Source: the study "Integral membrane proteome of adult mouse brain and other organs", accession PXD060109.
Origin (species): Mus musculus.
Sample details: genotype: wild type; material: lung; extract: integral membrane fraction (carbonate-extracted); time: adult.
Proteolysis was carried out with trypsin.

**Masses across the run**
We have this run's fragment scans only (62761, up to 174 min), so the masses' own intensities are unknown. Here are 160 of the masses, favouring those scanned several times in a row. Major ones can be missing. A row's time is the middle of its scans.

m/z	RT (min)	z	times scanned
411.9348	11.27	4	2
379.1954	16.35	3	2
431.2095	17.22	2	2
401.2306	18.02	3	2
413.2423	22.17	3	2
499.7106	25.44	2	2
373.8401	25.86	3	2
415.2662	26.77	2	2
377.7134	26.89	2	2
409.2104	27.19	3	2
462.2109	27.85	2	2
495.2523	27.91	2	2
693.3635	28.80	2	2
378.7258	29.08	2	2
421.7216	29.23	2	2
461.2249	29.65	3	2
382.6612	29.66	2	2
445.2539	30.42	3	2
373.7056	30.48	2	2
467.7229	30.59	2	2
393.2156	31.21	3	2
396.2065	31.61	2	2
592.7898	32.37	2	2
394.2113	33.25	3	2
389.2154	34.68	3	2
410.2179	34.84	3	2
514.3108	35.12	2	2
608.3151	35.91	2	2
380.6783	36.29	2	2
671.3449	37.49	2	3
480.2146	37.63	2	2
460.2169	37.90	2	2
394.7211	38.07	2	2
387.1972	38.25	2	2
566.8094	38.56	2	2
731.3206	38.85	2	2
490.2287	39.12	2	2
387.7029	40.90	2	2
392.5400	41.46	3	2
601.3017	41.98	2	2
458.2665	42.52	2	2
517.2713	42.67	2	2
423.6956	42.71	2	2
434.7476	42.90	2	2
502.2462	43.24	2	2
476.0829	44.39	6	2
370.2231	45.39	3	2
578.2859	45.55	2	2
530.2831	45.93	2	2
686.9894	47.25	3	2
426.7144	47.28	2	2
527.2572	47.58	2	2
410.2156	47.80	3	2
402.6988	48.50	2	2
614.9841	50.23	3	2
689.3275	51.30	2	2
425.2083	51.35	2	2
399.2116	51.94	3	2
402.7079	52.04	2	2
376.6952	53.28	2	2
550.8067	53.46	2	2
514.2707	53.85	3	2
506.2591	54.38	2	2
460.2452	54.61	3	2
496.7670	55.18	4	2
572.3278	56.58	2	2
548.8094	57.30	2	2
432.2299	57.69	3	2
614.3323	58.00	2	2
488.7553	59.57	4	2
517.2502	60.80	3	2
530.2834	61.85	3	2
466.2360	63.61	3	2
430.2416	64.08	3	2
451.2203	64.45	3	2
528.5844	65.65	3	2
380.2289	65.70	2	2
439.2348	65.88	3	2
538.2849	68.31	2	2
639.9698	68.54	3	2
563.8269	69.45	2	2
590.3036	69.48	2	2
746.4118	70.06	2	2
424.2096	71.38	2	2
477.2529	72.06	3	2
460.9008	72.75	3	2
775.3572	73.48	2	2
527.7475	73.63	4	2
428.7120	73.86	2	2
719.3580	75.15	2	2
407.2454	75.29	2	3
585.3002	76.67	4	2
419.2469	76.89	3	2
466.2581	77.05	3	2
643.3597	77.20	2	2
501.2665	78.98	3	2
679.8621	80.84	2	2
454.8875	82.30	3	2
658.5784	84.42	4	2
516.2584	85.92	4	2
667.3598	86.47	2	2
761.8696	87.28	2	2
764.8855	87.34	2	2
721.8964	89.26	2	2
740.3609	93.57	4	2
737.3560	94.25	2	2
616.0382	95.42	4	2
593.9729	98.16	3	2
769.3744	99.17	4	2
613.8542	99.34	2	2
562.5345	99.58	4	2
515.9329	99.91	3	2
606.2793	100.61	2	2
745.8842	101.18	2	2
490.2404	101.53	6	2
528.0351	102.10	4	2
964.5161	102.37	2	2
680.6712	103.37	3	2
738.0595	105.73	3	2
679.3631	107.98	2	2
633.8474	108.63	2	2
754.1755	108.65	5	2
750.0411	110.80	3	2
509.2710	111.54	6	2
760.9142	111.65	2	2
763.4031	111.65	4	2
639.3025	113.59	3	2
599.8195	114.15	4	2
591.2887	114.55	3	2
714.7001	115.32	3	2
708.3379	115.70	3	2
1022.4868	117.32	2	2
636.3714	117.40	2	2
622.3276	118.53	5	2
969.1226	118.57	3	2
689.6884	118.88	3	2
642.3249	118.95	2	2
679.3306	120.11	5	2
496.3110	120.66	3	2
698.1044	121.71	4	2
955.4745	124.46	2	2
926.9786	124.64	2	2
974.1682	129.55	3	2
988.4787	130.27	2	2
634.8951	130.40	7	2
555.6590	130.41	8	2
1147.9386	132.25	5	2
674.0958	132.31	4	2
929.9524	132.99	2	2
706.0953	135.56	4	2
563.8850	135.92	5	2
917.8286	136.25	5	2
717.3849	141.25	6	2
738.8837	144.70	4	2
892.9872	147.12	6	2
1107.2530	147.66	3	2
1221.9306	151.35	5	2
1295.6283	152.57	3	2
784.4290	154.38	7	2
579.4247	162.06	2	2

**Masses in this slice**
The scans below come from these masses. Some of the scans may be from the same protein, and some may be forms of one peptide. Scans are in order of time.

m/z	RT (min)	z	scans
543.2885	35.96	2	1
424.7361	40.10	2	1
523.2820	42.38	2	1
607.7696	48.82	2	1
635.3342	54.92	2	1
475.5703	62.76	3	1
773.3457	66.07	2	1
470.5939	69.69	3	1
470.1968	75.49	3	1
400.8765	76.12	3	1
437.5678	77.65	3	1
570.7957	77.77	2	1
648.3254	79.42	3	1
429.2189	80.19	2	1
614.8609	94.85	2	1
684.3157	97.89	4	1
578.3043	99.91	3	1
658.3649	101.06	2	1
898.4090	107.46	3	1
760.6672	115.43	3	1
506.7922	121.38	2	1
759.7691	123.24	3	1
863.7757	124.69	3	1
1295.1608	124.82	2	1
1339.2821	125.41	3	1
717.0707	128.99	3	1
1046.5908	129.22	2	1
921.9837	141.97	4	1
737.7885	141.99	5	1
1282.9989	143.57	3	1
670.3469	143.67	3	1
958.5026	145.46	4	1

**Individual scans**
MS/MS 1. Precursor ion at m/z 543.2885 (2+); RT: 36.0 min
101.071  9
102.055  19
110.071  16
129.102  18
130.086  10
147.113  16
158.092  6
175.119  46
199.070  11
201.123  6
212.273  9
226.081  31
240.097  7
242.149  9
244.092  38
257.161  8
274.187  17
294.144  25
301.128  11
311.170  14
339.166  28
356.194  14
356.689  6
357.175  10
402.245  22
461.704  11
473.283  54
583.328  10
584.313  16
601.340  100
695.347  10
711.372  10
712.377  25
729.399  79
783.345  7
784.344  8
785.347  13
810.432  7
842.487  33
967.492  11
Possible identities:
1. ENLQQAQVR (confidence 99%)
From: Immunity-related GTPase family M protein 3 (Igtp, Q9DCE9)
Peak labels: y1+ 175.119 | y2+ 274.187 | y3+ 402.245 | y4+ 473.283 | y5+ 601.340 | y6+ 729.399 | y7+ 842.487 | b2+ 244.092 | b3+ 357.175 | y1-NH3+ 158.092 | y2-NH3+ 257.161 | y5-NH3+ 584.313 | y6-NH3+ 712.377 | y6-NH3++ 356.689 | b2-H2O+ 226.081 | b3-H2O+ 339.166 | a1+ 102.055 | int LQ 242.149 | int NLQ 356.194 | Imm-Q 101.071

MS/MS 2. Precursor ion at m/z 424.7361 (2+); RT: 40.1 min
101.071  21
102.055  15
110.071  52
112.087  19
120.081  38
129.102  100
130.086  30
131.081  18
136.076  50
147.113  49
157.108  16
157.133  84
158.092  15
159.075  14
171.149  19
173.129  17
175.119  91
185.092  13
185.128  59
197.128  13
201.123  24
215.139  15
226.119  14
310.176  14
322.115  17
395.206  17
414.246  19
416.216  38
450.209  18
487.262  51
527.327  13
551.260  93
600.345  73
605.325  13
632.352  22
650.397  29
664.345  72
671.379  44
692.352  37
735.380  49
Possible identities:
1. LAITM(+15.99)QR (confidence 99%)
From: Immunity-related GTPase family M protein 3 (Igtp, Q9DCE9) (or a close relative)
Peak labels: y1+ 175.119 | y3+ 450.209 | y4+ 551.260 | y5+ 664.345 | y6+ 735.380 | b2+ 185.128 | y1-H2O+ 157.108 | y1-NH3+ 158.092 | y4-CH4SO+ 487.262 | y5-CH4SO+ 600.345 | y6-CH4SO+ 671.379 | a2+ 157.133 | Imm-Q 101.071 | Imm-R-NH3 112.087

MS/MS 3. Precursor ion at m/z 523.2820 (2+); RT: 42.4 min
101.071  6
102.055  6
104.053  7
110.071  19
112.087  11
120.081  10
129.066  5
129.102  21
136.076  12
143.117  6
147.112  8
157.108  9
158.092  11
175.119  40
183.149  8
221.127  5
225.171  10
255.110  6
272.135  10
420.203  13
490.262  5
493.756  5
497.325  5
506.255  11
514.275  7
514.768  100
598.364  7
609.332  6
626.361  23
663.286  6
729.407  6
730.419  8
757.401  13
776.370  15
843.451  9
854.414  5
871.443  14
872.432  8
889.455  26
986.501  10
Possible identities:
1. RLLNEMNR (confidence 99%)
From: Dipeptidase 1 (Dpep1, P31428)
Peak labels: y1+ 175.119 | y3+ 420.203 | y5+ 663.286 | y6+ 776.370 | y7+ 889.455 | b5+ 626.361 | b6+ 757.401 | b7+ 871.443 | y1-H2O+ 157.108 | y1-NH3+ 158.092 | y2-NH3+ 272.135 | y7-NH3+ 872.432 | b5-NH3+ 609.332 | b7-NH3+ 854.414 | a5+ 598.364 | a6+ 729.407 | a7+ 843.451 | p-H2O++ 514.275 | p-NH3++ 514.768 | Imm-E 102.055 | Imm-M 104.053 | Imm-R-NH3 112.087

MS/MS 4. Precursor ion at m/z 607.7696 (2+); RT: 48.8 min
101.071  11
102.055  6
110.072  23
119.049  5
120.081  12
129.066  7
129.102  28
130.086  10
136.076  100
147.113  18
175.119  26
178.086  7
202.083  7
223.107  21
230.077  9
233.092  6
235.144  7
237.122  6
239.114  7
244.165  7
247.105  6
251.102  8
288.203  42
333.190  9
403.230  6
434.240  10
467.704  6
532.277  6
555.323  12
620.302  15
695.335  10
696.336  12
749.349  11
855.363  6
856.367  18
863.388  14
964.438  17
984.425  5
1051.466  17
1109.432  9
Possible identities:
1. YSTNEGETWK (confidence 99%)
From: Sortilin-related receptor (Sorl1, O88307)
Peak labels: y1+ 147.113 | y2+ 333.190 | y3+ 434.240 | y5+ 620.302 | y6+ 749.349 | y7+ 863.388 | y8+ 964.438 | y9+ 1051.466 | b2+ 251.102 | y1-H2O+ 129.102 | y1-NH3+ 130.086 | b2-H2O+ 233.092 | a2+ 223.107 | Imm-E 102.055 | Imm-Y 136.076

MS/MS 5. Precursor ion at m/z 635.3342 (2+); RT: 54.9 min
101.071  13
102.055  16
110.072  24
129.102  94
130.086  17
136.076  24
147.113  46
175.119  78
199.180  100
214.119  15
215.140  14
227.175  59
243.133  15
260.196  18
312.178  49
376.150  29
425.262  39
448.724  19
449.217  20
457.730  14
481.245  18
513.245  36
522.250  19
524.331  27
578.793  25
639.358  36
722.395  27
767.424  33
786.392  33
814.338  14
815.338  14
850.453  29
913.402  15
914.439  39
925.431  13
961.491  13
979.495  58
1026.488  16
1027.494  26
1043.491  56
Possible identities:
1. ILEQM(+15.99)DVIHR (confidence 99%)
From: Dipeptidase 1 (Dpep1, P31428)
Peak labels: y1+ 175.119 | y2+ 312.178 | y3+ 425.262 | y4+ 524.331 | y5+ 639.358 | y6+ 786.392 | y7++ 457.730 | y8+ 1043.491 | y8++ 522.250 | y9++ 578.793 | b2+ 227.175 | y6-CH4SO+ 722.395 | y7-CH4SO+ 850.453 | y7-H2O++ 448.724 | y7-NH3++ 449.217 | y8-CH4SO+ 979.495 | y8-H2O++ 513.245 | a2+ 199.180 | int LE-CO 215.140 | int LE 243.133 | Imm-Q 101.071 | Imm-E 102.055 | Imm-H 110.072

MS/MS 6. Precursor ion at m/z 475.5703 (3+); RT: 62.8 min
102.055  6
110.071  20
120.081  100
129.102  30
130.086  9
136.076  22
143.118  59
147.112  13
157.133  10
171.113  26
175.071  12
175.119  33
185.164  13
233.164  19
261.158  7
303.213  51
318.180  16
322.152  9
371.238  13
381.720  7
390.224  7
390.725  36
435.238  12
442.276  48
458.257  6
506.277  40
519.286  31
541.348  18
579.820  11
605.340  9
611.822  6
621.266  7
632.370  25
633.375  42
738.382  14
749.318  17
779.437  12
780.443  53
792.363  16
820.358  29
Possible identities:
1. DSFRDQAVAIM(+15.99)R (confidence 99%)
From: Dipeptidase 1 (Dpep1, P31428)
Peak labels: y1+ 175.119 | y2+ 322.152 | y3+ 435.238 | y4+ 506.277 | y5+ 605.340 | y10++ 611.822 | b5+ 621.266 | b6+ 749.318 | b7+ 820.358 | y3-CH4SO+ 371.238 | y4-CH4SO+ 442.276 | y5-CH4SO+ 541.348 | y10-CH4SO++ 579.820 | a2+ 175.071 | a7+ 792.363 | Imm-F 120.081

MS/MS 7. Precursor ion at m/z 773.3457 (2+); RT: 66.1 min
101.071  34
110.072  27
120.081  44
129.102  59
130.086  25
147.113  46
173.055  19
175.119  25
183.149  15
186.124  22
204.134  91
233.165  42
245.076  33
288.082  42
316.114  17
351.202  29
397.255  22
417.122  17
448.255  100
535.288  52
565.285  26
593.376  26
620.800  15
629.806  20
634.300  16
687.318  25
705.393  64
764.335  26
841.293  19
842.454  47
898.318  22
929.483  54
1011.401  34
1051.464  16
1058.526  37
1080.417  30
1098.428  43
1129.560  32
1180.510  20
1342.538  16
Possible identities:
1. GDDEAESHGLSPFGK (confidence 99%)
From: Dipeptidase 1 (Dpep1, P31428)
Peak labels: y1+ 147.113 | y2+ 204.134 | y3+ 351.202 | y4+ 448.255 | y5+ 535.288 | y7+ 705.393 | y8+ 842.454 | y9+ 929.483 | y10+ 1058.526 | y11+ 1129.560 | y11++ 565.285 | y12++ 629.806 | y13++ 687.318 | b2+ 173.055 | b3+ 288.082 | b4+ 417.122 | b8+ 841.293 | b9+ 898.318 | b10+ 1011.401 | b11+ 1098.428 | y1-H2O+ 129.102 | y1-NH3+ 130.086 | y2-H2O+ 186.124 | y12-H2O++ 620.800 | b11-H2O+ 1080.417 | p-H2O++ 764.335 | int DE 245.076 | int DEA 316.114 | Imm-H 110.072 | Imm-F 120.081

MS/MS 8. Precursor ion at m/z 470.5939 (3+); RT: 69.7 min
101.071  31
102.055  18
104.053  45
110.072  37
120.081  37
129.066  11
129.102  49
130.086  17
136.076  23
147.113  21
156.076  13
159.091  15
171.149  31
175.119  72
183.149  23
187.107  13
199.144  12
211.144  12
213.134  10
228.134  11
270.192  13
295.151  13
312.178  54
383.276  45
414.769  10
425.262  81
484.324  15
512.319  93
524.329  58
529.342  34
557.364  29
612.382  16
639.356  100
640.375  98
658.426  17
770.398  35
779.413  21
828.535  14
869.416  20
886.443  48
Compared with scan 5, the neutral mass is about 140.11 Da heavier. The peaks in common include that scan's y1+, y2+, y3+, y4+ and y5+.
Possible identities:
1. RILEQMDVIHR (confidence 99%)
From: Dipeptidase 1 (Dpep1, P31428)
Peak labels: y1+ 175.119 | y2+ 312.178 | y3+ 425.262 | y3++ 213.134 | y4+ 524.329 | y5+ 639.356 | y6+ 770.398 | b2+ 270.192 | b3+ 383.276 | b4+ 512.319 | b5+ 640.375 | b7+ 886.443 | y2-NH3+ 295.151 | b7-NH3+ 869.416 | a4+ 484.324 | a5+ 612.382 | Imm-Q 101.071 | Imm-E 102.055 | Imm-M 104.053 | Imm-H 110.072

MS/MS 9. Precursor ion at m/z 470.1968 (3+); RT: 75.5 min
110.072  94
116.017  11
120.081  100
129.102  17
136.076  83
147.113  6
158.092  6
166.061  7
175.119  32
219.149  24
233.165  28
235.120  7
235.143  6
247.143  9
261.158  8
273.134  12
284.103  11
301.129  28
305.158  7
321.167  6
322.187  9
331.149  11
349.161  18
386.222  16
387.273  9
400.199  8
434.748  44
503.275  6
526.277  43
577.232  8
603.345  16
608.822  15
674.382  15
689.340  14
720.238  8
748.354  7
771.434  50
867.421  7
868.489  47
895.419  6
Possible identities:
1. YHGDSC(+57.02)YGFFR (confidence 99%)
From: C-type lectin domain family 1 member B (Clec1b, Q9JL99)
Peak labels: y1+ 175.119 | y2+ 322.187 | y4+ 526.277 | y5+ 689.340 | b2+ 301.129 | b6+ 720.238 | y1-NH3+ 158.092 | y2-NH3+ 305.158 | a2+ 273.134 | Imm-H 110.072 | Imm-F 120.081 | Imm-Y 136.076
Likely interfering peptide: LFVYHPNHPPASEVLR (4+), giving b2+ 261.158 | y3+ 387.273 | y5+ 603.345 | y6+ 674.382 | y7+ 771.434 | y8+ 868.489

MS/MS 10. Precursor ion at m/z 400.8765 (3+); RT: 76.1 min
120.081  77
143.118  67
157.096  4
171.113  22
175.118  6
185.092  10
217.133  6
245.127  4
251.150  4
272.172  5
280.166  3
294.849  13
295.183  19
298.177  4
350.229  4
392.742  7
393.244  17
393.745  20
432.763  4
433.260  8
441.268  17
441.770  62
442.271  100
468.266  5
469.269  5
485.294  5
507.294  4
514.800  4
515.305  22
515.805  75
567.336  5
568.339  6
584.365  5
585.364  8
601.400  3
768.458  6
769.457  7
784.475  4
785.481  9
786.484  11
Possible identities:
1. (+42.01)-M(+15.99)EPPAAKRSR (confidence 30%)
From: Zinc finger SWIM domain-containing protein 4 (Zswim4, Q8C7B8), if the peptide is right
Peak labels: y1+ 175.118 | y7+ 785.481 | y7++ 393.244 | y8++ 441.770 | y8+++ 294.849 | y2-NH3+ 245.127 | y7-NH3+ 768.458 | y8-H2O++ 432.763 | y8-NH3++ 433.260

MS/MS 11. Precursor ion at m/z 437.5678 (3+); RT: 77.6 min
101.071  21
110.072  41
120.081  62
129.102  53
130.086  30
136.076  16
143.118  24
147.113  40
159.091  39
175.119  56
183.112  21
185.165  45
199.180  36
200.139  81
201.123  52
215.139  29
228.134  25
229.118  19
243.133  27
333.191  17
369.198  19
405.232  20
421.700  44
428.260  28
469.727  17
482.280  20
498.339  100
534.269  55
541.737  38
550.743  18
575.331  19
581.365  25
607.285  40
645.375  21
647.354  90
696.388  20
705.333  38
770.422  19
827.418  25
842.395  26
Possible identities:
1. ILEQMDVIH(+57.02)R (confidence 75%)
From: Dipeptidase 1 (Dpep1, P31428), if the peptide is right
Peak labels: y1+ 175.119 | y2+ 369.198 | y3+ 482.280 | y5+ 696.388 | y6+ 827.418 | y7-NH3++ 469.727 | a2+ 199.180 | Imm-Q 101.071 | Imm-H 110.072

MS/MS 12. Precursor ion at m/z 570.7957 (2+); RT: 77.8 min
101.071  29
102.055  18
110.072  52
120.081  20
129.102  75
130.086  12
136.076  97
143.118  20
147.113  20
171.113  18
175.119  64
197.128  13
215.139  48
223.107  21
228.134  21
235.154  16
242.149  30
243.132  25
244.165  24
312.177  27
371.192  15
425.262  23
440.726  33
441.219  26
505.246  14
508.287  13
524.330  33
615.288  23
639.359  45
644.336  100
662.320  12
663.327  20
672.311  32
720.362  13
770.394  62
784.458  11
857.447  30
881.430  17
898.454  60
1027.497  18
Compared with scan 8, the neutral mass is about 269.18 Da lighter. Recurring here: that scan's y1+, y2+, y3+, y4+, y5+ and y6+. Shifted by that mass: scan 8's b4+ to 243.132 (b2+ here), b5+ to 371.192 (b3+ here).
Possible identities:
1. LEQMDVIHR (confidence 99%)
From: Dipeptidase 1 (Dpep1, P31428)
Peak labels: y1+ 175.119 | y2+ 312.177 | y3+ 425.262 | y4+ 524.330 | y5+ 639.359 | y6+ 770.394 | y7+ 898.454 | y8+ 1027.497 | b2+ 243.132 | b3+ 371.192 | y7-NH3+ 881.430 | y7-H2O++ 440.726 | y7-NH3++ 441.219 | y8-H2O++ 505.246 | a2+ 215.139 | Imm-Q 101.071 | Imm-E 102.055 | Imm-H 110.072

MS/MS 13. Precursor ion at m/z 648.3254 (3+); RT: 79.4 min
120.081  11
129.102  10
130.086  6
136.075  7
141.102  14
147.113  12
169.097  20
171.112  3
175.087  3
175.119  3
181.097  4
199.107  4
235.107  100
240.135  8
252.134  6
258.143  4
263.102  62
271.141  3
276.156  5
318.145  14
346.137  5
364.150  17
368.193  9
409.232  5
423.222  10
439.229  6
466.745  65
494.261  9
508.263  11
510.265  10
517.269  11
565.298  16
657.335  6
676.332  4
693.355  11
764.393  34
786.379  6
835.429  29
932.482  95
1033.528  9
Possible identities: unidentified

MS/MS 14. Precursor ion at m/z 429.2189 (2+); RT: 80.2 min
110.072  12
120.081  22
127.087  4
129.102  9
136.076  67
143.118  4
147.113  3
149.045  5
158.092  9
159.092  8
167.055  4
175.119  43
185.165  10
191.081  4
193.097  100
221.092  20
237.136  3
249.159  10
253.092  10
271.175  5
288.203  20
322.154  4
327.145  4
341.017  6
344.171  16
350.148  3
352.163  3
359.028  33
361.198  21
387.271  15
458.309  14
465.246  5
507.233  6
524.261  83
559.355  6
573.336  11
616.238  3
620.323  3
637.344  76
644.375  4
Possible identities:
1. DVHIAM(+15.99)R (confidence 90%)
From: Odorant receptor K25 (Or8b39, Q9EQA6)
Peak labels: y1+ 175.119 | y2+ 322.154 | b3+ 352.163 | b4+ 465.246 | y1-NH3+ 158.092 | Imm-H 110.072

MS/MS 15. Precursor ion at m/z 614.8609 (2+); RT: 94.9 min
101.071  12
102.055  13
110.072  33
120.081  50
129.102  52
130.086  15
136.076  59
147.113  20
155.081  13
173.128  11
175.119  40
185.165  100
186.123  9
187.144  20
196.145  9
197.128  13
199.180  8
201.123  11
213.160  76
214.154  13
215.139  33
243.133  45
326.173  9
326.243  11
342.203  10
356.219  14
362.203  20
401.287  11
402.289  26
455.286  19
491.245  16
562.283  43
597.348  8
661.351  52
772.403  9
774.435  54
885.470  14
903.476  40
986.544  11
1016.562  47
Possible identities:
1. LVIEIVAENTK (confidence 99%)
From: Immunity-related GTPase family M protein 3 (Igtp, Q9DCE9)
Peak labels: y1+ 147.113 | y3+ 362.203 | y4+ 491.245 | y5+ 562.283 | y6+ 661.351 | y7+ 774.435 | y8+ 903.476 | y9+ 1016.562 | b2+ 213.160 | b3+ 326.243 | b4+ 455.286 | y1-H2O+ 129.102 | y1-NH3+ 130.086 | y8-H2O+ 885.470 | a2+ 185.165 | int IE-CO 215.139 | int IE 243.133 | int VIE 342.203 | int IEI 356.219 | Imm-E 102.055

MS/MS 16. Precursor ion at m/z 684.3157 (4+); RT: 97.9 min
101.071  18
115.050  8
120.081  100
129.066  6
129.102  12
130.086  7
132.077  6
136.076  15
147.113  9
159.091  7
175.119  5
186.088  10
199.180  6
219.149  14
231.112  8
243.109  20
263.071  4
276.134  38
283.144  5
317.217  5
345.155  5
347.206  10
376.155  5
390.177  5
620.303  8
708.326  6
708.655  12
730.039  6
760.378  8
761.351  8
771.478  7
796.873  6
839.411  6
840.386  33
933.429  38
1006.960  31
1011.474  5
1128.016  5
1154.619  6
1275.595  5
Possible identities: unidentified

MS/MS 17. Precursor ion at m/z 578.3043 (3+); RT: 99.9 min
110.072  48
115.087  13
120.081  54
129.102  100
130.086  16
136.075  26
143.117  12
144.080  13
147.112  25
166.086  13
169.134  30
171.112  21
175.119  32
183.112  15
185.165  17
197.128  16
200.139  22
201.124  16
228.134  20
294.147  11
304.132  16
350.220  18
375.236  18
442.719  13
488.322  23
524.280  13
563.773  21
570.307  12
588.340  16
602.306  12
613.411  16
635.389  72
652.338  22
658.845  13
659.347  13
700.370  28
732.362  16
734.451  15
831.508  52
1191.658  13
Possible identities:
1. LGVM(+15.99)IDLSHVSVATM(+15.99)K (confidence 90%)
From: Dipeptidase 1 (Dpep1, P31428)
Peak labels: y1+ 147.112 | y2+ 294.147 | y11++ 602.306 | y12++ 658.845 | y13++ 732.362 | b2+ 171.112 | y1-H2O+ 129.102 | y1-NH3+ 130.086 | y11-CH4SO++ 570.307 | a2+ 143.117 | int GVM(+15.99) 304.132 | Imm-H 110.072 | y12++ 13C 659.347

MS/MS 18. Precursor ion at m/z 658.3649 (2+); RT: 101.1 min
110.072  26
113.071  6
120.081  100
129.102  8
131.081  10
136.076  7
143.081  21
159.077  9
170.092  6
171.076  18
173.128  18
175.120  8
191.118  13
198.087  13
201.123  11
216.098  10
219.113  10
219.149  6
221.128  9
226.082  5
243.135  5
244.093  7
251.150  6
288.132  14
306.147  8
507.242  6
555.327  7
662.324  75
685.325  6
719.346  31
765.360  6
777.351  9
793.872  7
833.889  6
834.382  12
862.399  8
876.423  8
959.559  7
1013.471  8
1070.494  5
Possible identities:
1. ENLSATLQQLAK (confidence 60%)
From: C-type lectin domain family 1 member B (Clec1b, Q9JL99), if the peptide is right
Peak labels: y9+ 959.559 | b2+ 244.093 | y1-H2O+ 129.102 | y2-NH3+ 201.123 | b2-H2O+ 226.082 | a2+ 216.098

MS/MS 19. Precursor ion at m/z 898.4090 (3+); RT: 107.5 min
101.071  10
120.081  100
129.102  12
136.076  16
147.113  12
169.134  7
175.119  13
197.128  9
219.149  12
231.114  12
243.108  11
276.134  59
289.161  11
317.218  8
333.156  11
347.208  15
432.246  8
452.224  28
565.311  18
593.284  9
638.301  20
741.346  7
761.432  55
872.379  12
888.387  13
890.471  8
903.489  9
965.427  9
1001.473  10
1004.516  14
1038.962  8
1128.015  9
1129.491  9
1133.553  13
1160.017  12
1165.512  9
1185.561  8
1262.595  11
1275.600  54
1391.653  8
Possible identities:
1. AGFVGGQFWSAYM(+15.99)PC(+57.02)DTQNKDAVK (confidence 90%)
From: Dipeptidase 1 (Dpep1, P31428)
Peak labels: y1+ 147.113 | y3+ 317.218 | y4+ 432.246 | y8+ 903.489 | y11+ 1275.600 | y11++ 638.301 | y15++ 872.379 | y16++ 965.427 | y17++ 1038.962 | y20++ 1160.017 | b3+ 276.134 | y1-H2O+ 129.102 | y20-CH4SO++ 1128.015 | a2+ 101.071 | int QN 243.108 | int GQF 333.156 | Imm-F 120.081 | Imm-Y 136.076
Likely interfering peptide: IFHDLDM(+15.99)LTTVQEENEPVIYNR (3+), giving y1+ 175.119 | y2+ 289.161 | y3+ 452.224 | y4+ 565.311 | y6+ 761.432 | b7+ 888.387 | y7+ 890.471 | b8+ 1001.473 | y8+ 1004.516 | y9+ 1133.553 | y10+ 1262.595

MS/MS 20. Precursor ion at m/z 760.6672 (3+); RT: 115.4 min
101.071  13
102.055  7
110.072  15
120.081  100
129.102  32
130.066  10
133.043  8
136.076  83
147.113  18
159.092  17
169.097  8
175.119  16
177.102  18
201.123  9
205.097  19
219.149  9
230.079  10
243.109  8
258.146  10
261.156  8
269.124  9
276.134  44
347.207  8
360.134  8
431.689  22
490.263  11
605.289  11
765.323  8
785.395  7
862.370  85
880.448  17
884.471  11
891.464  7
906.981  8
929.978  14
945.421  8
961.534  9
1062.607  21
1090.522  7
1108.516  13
Compared with scan 19, the neutral mass is about 413.23 Da lighter. Recurring here: that scan's b3+ and y1+. Shifted by that mass, divided by the ion's charge: that scan's y8+ to 490.263 (y4+ here), y11+ to 862.370 (y7+ here), y11++ to 431.689 (y7++ here).
Possible identities:
1. AGFVGGQFWSAYM(+15.99)PC(+57.02)DTQNK (confidence 90%)
From: Dipeptidase 1 (Dpep1, P31428)
Peak labels: y1+ 147.113 | y2+ 261.156 | y4+ 490.263 | y5+ 605.289 | y6+ 765.323 | y7+ 862.370 | y7++ 431.689 | b3+ 276.134 | b11+ 1108.516 | y1-H2O+ 129.102 | a2+ 101.071 | int GF-CO 177.102 | int GF 205.097 | int QN 243.109 | Imm-F 120.081 | Imm-C(cam) 133.043 | Imm-Y 136.076 | Imm-W 159.092

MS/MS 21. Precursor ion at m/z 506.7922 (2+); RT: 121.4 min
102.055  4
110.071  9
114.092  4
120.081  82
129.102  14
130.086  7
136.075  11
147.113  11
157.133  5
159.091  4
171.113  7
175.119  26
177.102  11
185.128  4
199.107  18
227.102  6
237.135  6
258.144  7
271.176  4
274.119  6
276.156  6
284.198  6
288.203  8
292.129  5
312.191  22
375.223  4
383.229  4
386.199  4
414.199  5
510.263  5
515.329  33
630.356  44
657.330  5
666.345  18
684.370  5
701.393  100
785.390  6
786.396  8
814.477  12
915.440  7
Possible identities:
1. (+27.99)-GLLADNLIR (confidence 90%)
From: Dipeptidase 1 (Dpep1, P31428)
Peak labels: y1+ 175.119 | y2+ 288.203 | y4+ 515.329 | y5+ 630.356 | y6+ 701.393 | y7+ 814.477 | b2+ 199.107 | b3+ 312.191 | b4+ 383.229 | y2-NH3+ 271.176 | y6-NH3+ 684.370 | a2+ 171.113 | a3+ 284.198 | int LA-CO 157.133 | int LA 185.128 | int LADN 414.199

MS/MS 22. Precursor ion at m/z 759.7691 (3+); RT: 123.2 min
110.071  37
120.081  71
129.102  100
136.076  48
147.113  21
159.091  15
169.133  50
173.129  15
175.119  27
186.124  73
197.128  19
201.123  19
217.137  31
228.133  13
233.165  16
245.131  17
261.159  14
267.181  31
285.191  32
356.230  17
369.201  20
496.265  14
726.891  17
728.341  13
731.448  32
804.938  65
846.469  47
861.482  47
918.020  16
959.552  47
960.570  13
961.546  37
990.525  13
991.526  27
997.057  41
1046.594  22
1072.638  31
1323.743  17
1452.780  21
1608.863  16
Possible identities:
1. GKVASLIGVEGGHLIDSSLGVLR (confidence 99%)
From: Dipeptidase 1 (Dpep1, P31428)
Peak labels: y1+ 175.119 | y7+ 731.448 | y8+ 846.469 | y9+ 959.552 | y10+ 1072.638 | y13+ 1323.743 | y14+ 1452.780 | y14++ 726.891 | y16+ 1608.863 | y16++ 804.938 | y17++ 861.482 | y18++ 918.020 | y19++ 961.546 | y20++ 997.057 | y21++ 1046.594 | b2+ 186.124 | b3+ 285.191 | b4+ 356.230 | b3-H2O+ 267.181 | int SL-CO 173.129 | int SL 201.123 | Imm-H 110.071

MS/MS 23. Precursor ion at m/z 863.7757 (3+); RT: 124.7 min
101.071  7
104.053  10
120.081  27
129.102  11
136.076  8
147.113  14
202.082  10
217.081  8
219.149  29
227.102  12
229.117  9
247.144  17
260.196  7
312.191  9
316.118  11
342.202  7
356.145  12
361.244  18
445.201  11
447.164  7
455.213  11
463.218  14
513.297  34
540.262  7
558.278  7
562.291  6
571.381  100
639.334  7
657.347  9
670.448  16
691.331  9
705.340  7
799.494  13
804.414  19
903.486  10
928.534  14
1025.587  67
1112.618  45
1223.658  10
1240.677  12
Possible identities:
1. VFSEVELVSNNMQSPEEVPITLK (confidence 99%)
From: Dipeptidase 1 (Dpep1, P31428)
Peak labels: y1+ 147.113 | y2+ 260.196 | y3+ 361.244 | y5+ 571.381 | y6+ 670.448 | y7+ 799.494 | y8+ 928.534 | y9+ 1025.587 | y9++ 513.297 | y10+ 1112.618 | y11+ 1240.677 | b2+ 247.144 | b4+ 463.218 | b5+ 562.291 | b6+ 691.331 | b7+ 804.414 | b8+ 903.486 | y1-H2O+ 129.102 | y11-NH3+ 1223.658 | a2+ 219.149 | int SN 202.082 | int SE 217.081 | int PE 227.102 | int EV 229.117 | int PIT 312.191 | int VEL 342.202 | int PEE 356.145 | int SNNM 447.164 | int PEEV 455.213 | Imm-Q 101.071 | Imm-M 104.053 | Imm-F 120.081

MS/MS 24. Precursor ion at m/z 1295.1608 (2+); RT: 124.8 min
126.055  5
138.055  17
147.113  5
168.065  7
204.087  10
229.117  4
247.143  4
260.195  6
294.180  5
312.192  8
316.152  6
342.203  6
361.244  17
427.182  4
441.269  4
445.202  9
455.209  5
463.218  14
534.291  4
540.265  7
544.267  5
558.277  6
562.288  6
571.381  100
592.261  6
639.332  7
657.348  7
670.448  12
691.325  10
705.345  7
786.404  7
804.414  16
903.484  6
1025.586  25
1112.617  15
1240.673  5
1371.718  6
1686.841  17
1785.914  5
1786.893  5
Same neutral mass as scan 23, in a different charge state and at about the same time. Shared peaks include that scan's y1+, y2+, y3+, y5+, y6+, y9+, y10+ and y11+.
Possible identities:
1. VFSEVELVSNNMQSPEEVPITLK (confidence 99%)
From: Dipeptidase 1 (Dpep1, P31428)
Peak labels: y1+ 147.113 | y2+ 260.195 | y3+ 361.244 | y5+ 571.381 | y6+ 670.448 | y9+ 1025.586 | y10+ 1112.617 | y11+ 1240.673 | y12+ 1371.718 | y15+ 1686.841 | y16+ 1785.914 | b2+ 247.143 | b4+ 463.218 | b5+ 562.288 | b6+ 691.325 | b7+ 804.414 | b8+ 903.484 | b7-H2O+ 786.404 | a5+ 534.291 | int EV 229.117 | int PIT-H2O 294.180 | int PIT 312.192 | int SEV 316.152 | int VEL 342.203 | int VELV 441.269

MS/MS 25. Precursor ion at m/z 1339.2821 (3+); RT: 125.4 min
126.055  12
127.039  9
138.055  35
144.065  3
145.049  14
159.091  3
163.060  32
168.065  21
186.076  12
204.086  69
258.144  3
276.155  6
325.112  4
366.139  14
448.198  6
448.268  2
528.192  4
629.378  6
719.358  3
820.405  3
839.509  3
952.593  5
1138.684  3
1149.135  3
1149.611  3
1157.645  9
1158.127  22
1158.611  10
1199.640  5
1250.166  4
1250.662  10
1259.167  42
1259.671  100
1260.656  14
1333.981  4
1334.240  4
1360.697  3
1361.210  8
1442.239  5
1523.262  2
Possible identities:
1. YLTLTHNC(+57.02)NTPWADNWLVDRGDDEAESHGLSPFGK (confidence 60%)
From: Dipeptidase 1 (Dpep1, P31428), if the peptide is right
Peak labels: Imm-W 159.091

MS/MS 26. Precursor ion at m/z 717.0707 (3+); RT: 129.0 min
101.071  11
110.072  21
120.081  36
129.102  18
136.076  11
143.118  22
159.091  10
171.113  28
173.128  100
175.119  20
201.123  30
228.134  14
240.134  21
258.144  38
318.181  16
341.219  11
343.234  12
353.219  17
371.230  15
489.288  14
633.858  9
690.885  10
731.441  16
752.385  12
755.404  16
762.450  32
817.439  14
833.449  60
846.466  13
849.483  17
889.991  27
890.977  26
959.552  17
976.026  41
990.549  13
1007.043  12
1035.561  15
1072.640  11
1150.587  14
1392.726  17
Compared with scan 22, the neutral mass is about 128.10 Da lighter. Recurring here: that scan's y1+, y7+, y8+, y9+ and y10+.
Possible identities:
1. VASLIGVEGGH(+57.02)LIDSSLGVLR (confidence 75%)
From: Dipeptidase 1 (Dpep1, P31428), if the peptide is right
Peak labels: y1+ 175.119 | y7+ 731.441 | y8+ 846.466 | y9+ 959.552 | y10+ 1072.640 | y11++ 633.858 | y13++ 690.885 | y14++ 755.404 | y16++ 833.449 | y17++ 889.991 | b2+ 171.113 | b3+ 258.144 | b4+ 371.230 | b3-H2O+ 240.134 | b4-H2O+ 353.219 | a2+ 143.118 | a4+ 343.234 | int SL-CO 173.128 | int SL 201.123 | Imm-H 110.072

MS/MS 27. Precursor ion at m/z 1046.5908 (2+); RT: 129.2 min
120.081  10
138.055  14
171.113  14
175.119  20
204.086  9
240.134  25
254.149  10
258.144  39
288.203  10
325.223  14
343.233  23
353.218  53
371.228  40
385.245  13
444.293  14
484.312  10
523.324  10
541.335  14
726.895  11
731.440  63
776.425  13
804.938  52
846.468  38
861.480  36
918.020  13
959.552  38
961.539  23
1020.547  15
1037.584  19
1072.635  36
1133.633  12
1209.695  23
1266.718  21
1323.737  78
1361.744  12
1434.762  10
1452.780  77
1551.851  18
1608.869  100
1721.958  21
Against scan 22, the neutral mass is about 185.12 Da lighter. The peaks in common include scan 22's y13+, y14+, y14++, y16+, y16++, y17++, y18++ and y19++. Moved by the same mass: scan 22's b4+ to 171.113 (b2+ here).
Possible identities:
1. VASLIGVEGGHLIDSSLGVLR (confidence 99%)
From: Dipeptidase 1 (Dpep1, P31428)
Peak labels: y1+ 175.119 | y2+ 288.203 | y4+ 444.293 | y7+ 731.440 | y8+ 846.468 | y9+ 959.552 | y10+ 1072.635 | y11+ 1209.695 | y12+ 1266.718 | y13+ 1323.737 | y14+ 1452.780 | y14++ 726.895 | y15+ 1551.851 | y15++ 776.425 | y16+ 1608.869 | y16++ 804.938 | y17+ 1721.958 | y17++ 861.480 | y18++ 918.020 | y19++ 961.539 | b2+ 171.113 | b3+ 258.144 | b4+ 371.228 | b5+ 484.312 | b6+ 541.335 | b11+ 1020.547 | b12+ 1133.633 | b14+ 1361.744 | y14-H2O+ 1434.762 | b3-H2O+ 240.134 | b4-H2O+ 353.218 | b6-H2O+ 523.324 | a4+ 343.233 | p-H2O++ 1037.584 | int ASLI 385.245

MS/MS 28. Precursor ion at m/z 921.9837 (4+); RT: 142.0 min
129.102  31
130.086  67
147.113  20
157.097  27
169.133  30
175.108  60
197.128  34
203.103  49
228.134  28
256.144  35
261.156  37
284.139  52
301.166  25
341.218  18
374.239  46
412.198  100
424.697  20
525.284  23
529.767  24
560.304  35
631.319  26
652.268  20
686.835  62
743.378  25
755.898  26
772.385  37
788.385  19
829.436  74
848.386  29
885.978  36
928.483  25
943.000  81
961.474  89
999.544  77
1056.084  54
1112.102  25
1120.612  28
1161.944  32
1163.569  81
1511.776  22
Possible identities:
1. TTPVIDGHNDLPWQLLNLFNNQLLRPDADLNK (confidence 90%)
From: Dipeptidase 1 (Dpep1, P31428)
Peak labels: y1+ 147.113 | y2+ 261.156 | y3+ 374.239 | y5+ 560.304 | y7+ 772.385 | y8+ 928.483 | y13++ 755.898 | y14++ 829.436 | y15++ 885.978 | y16++ 943.000 | y17++ 999.544 | y18++ 1056.084 | b2+ 203.103 | b11+ 1163.569 | y1-H2O+ 129.102 | y1-NH3+ 130.086 | a2+ 175.108 | int PV-CO 169.133 | int PV 197.128 | int LN 228.134 | int PW-CO 256.144 | int PW 284.139 | int LLN 341.218 | int PWQ 412.198 | int LPWQ 525.284

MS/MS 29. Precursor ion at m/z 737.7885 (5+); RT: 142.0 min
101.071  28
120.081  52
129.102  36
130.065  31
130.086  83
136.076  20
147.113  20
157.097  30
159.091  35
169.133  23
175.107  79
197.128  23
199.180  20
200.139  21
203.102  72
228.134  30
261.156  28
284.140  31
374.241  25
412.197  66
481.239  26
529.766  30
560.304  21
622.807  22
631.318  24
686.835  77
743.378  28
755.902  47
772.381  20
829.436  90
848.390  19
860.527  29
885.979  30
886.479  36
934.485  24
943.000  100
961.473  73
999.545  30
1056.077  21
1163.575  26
Same neutral mass as scan 28, in a different charge state and at about the same time. The peaks in common include scan 28's y5+, y7+, y13++, y14++, y15++, y16++, y17++ and y18++.
Possible identities:
1. TTPVIDGHNDLPWQLLNLFNNQLLRPDADLNK (confidence 90%)
From: Dipeptidase 1 (Dpep1, P31428)
Peak labels: y1+ 147.113 | y2+ 261.156 | y3+ 374.241 | y5+ 560.304 | y7+ 772.381 | y13++ 755.902 | y14++ 829.436 | y15++ 885.979 | y16++ 943.000 | y17++ 999.545 | y18++ 1056.077 | b2+ 203.102 | b11+ 1163.575 | y1-H2O+ 129.102 | y1-NH3+ 130.086 | y16-NH3++ 934.485 | a2+ 175.107 | int PV-CO 169.133 | int PV 197.128 | int LN-CO 200.139 | int LN 228.134 | int PW 284.140 | int PWQ 412.197 | Imm-Q 101.071 | Imm-F 120.081 | Imm-W 159.091 | y15++ 13C 886.479

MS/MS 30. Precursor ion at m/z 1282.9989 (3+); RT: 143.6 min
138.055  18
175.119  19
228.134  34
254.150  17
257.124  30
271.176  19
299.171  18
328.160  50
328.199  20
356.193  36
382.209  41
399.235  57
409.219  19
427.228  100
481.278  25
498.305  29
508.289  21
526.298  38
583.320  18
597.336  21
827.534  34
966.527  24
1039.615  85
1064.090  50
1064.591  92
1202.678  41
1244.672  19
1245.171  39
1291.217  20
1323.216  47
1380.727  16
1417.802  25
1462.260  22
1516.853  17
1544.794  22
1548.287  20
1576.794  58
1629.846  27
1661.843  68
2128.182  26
Possible identities:
1. VAGAGAVGLGGDYDGVTM(+15.99)LPVGLEDVSKYPDLIAELLR (confidence 90%)
From: Dipeptidase 1 (Dpep1, P31428)
Peak labels: y1+ 175.119 | y7+ 827.534 | y9+ 1039.615 | y10+ 1202.678 | y12+ 1417.802 | y19++ 1064.090 | y22++ 1244.672 | b3+ 228.134 | b4+ 299.171 | b5+ 356.193 | b6+ 427.228 | b7+ 526.298 | b8+ 583.320 | y2-NH3+ 271.176 | b6-H2O+ 409.219 | b7-H2O+ 508.289 | a5+ 328.199 | a6+ 399.235 | a7+ 498.305 | int PVG 254.150 | int AGAG 257.124 | y19++ 13C 1064.591 | y22++ 13C 1245.171

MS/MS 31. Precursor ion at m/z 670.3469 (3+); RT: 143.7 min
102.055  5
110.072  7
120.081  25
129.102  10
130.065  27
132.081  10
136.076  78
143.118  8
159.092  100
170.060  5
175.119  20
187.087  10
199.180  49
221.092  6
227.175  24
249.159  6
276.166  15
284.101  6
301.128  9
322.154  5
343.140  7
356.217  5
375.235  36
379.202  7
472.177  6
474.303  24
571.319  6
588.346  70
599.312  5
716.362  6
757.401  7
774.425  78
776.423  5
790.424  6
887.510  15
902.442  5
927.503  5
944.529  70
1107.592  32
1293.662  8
Possible identities:
1. LLESSWWYGLWNVVTR (confidence 99%)
From: Immunity-related GTPase family M protein 3 (Igtp, Q9DCE9)
Peak labels: y1+ 175.119 | y2+ 276.166 | y3+ 375.235 | y4+ 474.303 | y5+ 588.346 | y6+ 774.425 | y7+ 887.510 | y8+ 944.529 | y9+ 1107.592 | y10+ 1293.662 | b2+ 227.175 | b3+ 356.217 | b6+ 716.362 | b7+ 902.442 | y5-NH3+ 571.319 | y6-NH3+ 757.401 | y6-NH3++ 379.202 | y8-NH3+ 927.503 | a2+ 199.180 | int YG 221.092 | int WN 301.128 | Imm-E 102.055 | Imm-Y 136.076 | Imm-W 159.092

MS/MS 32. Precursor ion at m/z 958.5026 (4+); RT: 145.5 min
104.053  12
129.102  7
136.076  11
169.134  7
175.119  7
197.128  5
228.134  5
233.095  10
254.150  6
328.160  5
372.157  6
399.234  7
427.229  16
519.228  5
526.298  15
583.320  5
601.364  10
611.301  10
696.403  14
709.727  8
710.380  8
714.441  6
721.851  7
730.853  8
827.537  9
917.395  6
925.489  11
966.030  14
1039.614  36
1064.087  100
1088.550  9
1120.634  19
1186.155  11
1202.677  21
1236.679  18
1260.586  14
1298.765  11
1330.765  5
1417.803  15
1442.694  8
Compared with scan 30, this peptide measures about 15.99 Da lighter. The peaks in common include that scan's b7+, b8+, y1+, y7+, y9+, y10+, y12+ and y19++. Moved by the same mass, divided by the ion's charge: scan 30's y22++ to 1236.679.
Possible identities:
1. VAGAGAVGLGGDYDGVTMLPVGLEDVSKYPDLIAELLR (confidence 99%)
From: Dipeptidase 1 (Dpep1, P31428)
Peak labels: y1+ 175.119 | y5+ 601.364 | y7+ 827.537 | y9+ 1039.614 | y10+ 1202.677 | y11+ 1330.765 | y12+ 1417.803 | y17++ 966.030 | y19++ 1064.087 | y19+++ 709.727 | y20++ 1120.634 | y21++ 1186.155 | y22++ 1236.679 | b3+ 228.134 | b6+ 427.229 | b7+ 526.298 | b8+ 583.320 | b9+ 696.403 | b15+ 1260.586 | b17-H2O+ 1442.694 | a6+ 399.234 | int PV-CO 169.134 | int PV 197.128 | int TM 233.095 | int PVG 254.150 | int PVGLED 611.301 | Imm-M 104.053 | Imm-Y 136.076

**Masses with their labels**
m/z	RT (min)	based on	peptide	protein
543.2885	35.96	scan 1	ENLQQAQVR	Igtp
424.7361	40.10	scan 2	LAITM(+15.99)QR	Igtp (or a close relative)
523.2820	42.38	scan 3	RLLNEMNR	Dpep1
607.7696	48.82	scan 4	YSTNEGETWK	Sorl1
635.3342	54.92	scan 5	ILEQM(+15.99)DVIHR	Dpep1
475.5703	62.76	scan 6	DSFRDQAVAIM(+15.99)R	Dpep1
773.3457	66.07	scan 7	GDDEAESHGLSPFGK	Dpep1
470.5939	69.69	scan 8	RILEQMDVIHR	Dpep1
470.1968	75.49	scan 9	YHGDSC(+57.02)YGFFR	Clec1b
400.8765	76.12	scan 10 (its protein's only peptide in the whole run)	(+42.01)-M(+15.99)EPPAAKRSR (only a guess)	Zswim4, if the peptide is right (rests on one peptide)
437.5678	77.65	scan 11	ILEQMDVIH(+57.02)R (uncertain)	Dpep1, if the peptide is right
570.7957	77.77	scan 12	LEQMDVIHR	Dpep1
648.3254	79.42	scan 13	unknown	-
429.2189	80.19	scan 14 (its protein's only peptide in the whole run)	DVHIAM(+15.99)R	Or8b39 (rests on one peptide)
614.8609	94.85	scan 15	LVIEIVAENTK	Igtp
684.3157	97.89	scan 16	unknown	-
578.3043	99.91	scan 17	LGVM(+15.99)IDLSHVSVATM(+15.99)K	Dpep1
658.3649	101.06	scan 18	ENLSATLQQLAK (uncertain)	Clec1b, if the peptide is right
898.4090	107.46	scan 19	AGFVGGQFWSAYM(+15.99)PC(+57.02)DTQNKDAVK	Dpep1
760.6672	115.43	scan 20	AGFVGGQFWSAYM(+15.99)PC(+57.02)DTQNK	Dpep1
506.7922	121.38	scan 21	(+27.99)-GLLADNLIR	Dpep1
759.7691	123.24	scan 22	GKVASLIGVEGGHLIDSSLGVLR	Dpep1
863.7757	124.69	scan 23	VFSEVELVSNNMQSPEEVPITLK	Dpep1
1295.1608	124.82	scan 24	VFSEVELVSNNMQSPEEVPITLK	Dpep1
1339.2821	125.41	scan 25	YLTLTHNC(+57.02)NTPWADNWLVDRGDDEAESHGLSPFGK (uncertain)	Dpep1, if the peptide is right
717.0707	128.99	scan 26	VASLIGVEGGH(+57.02)LIDSSLGVLR (uncertain)	Dpep1, if the peptide is right
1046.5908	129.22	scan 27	VASLIGVEGGHLIDSSLGVLR	Dpep1
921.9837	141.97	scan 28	TTPVIDGHNDLPWQLLNLFNNQLLRPDADLNK	Dpep1
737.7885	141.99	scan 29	TTPVIDGHNDLPWQLLNLFNNQLLRPDADLNK	Dpep1
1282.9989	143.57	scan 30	VAGAGAVGLGGDYDGVTM(+15.99)LPVGLEDVSKYPDLIAELLR	Dpep1
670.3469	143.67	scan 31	LLESSWWYGLWNVVTR	Igtp
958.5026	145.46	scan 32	VAGAGAVGLGGDYDGVTMLPVGLEDVSKYPDLIAELLR	Dpep1

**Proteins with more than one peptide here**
- Scans 1, 2, 15 and 31: 4 peptides of Immunity-related GTPase family M protein 3 (Igtp, Q9DCE9). These scans cover residues 183-189, 225-233, 372-387 and 396-406 of its 423 residues. 1 of the peptides could also come from a close relative.
- Scans 3, 5, 6, 7, 8, 12, 17, 19, 20, 21, 22, 23, 24, 27, 28, 29, 30 and 32: 15 peptides of Dipeptidase 1 (Dpep1, P31428). These scans cover residues 17-60, 73-107, 132-154, 183-221, 293-330 and 340-371 of its 410 residues. Scans 11, 25 and 26 may belong here too.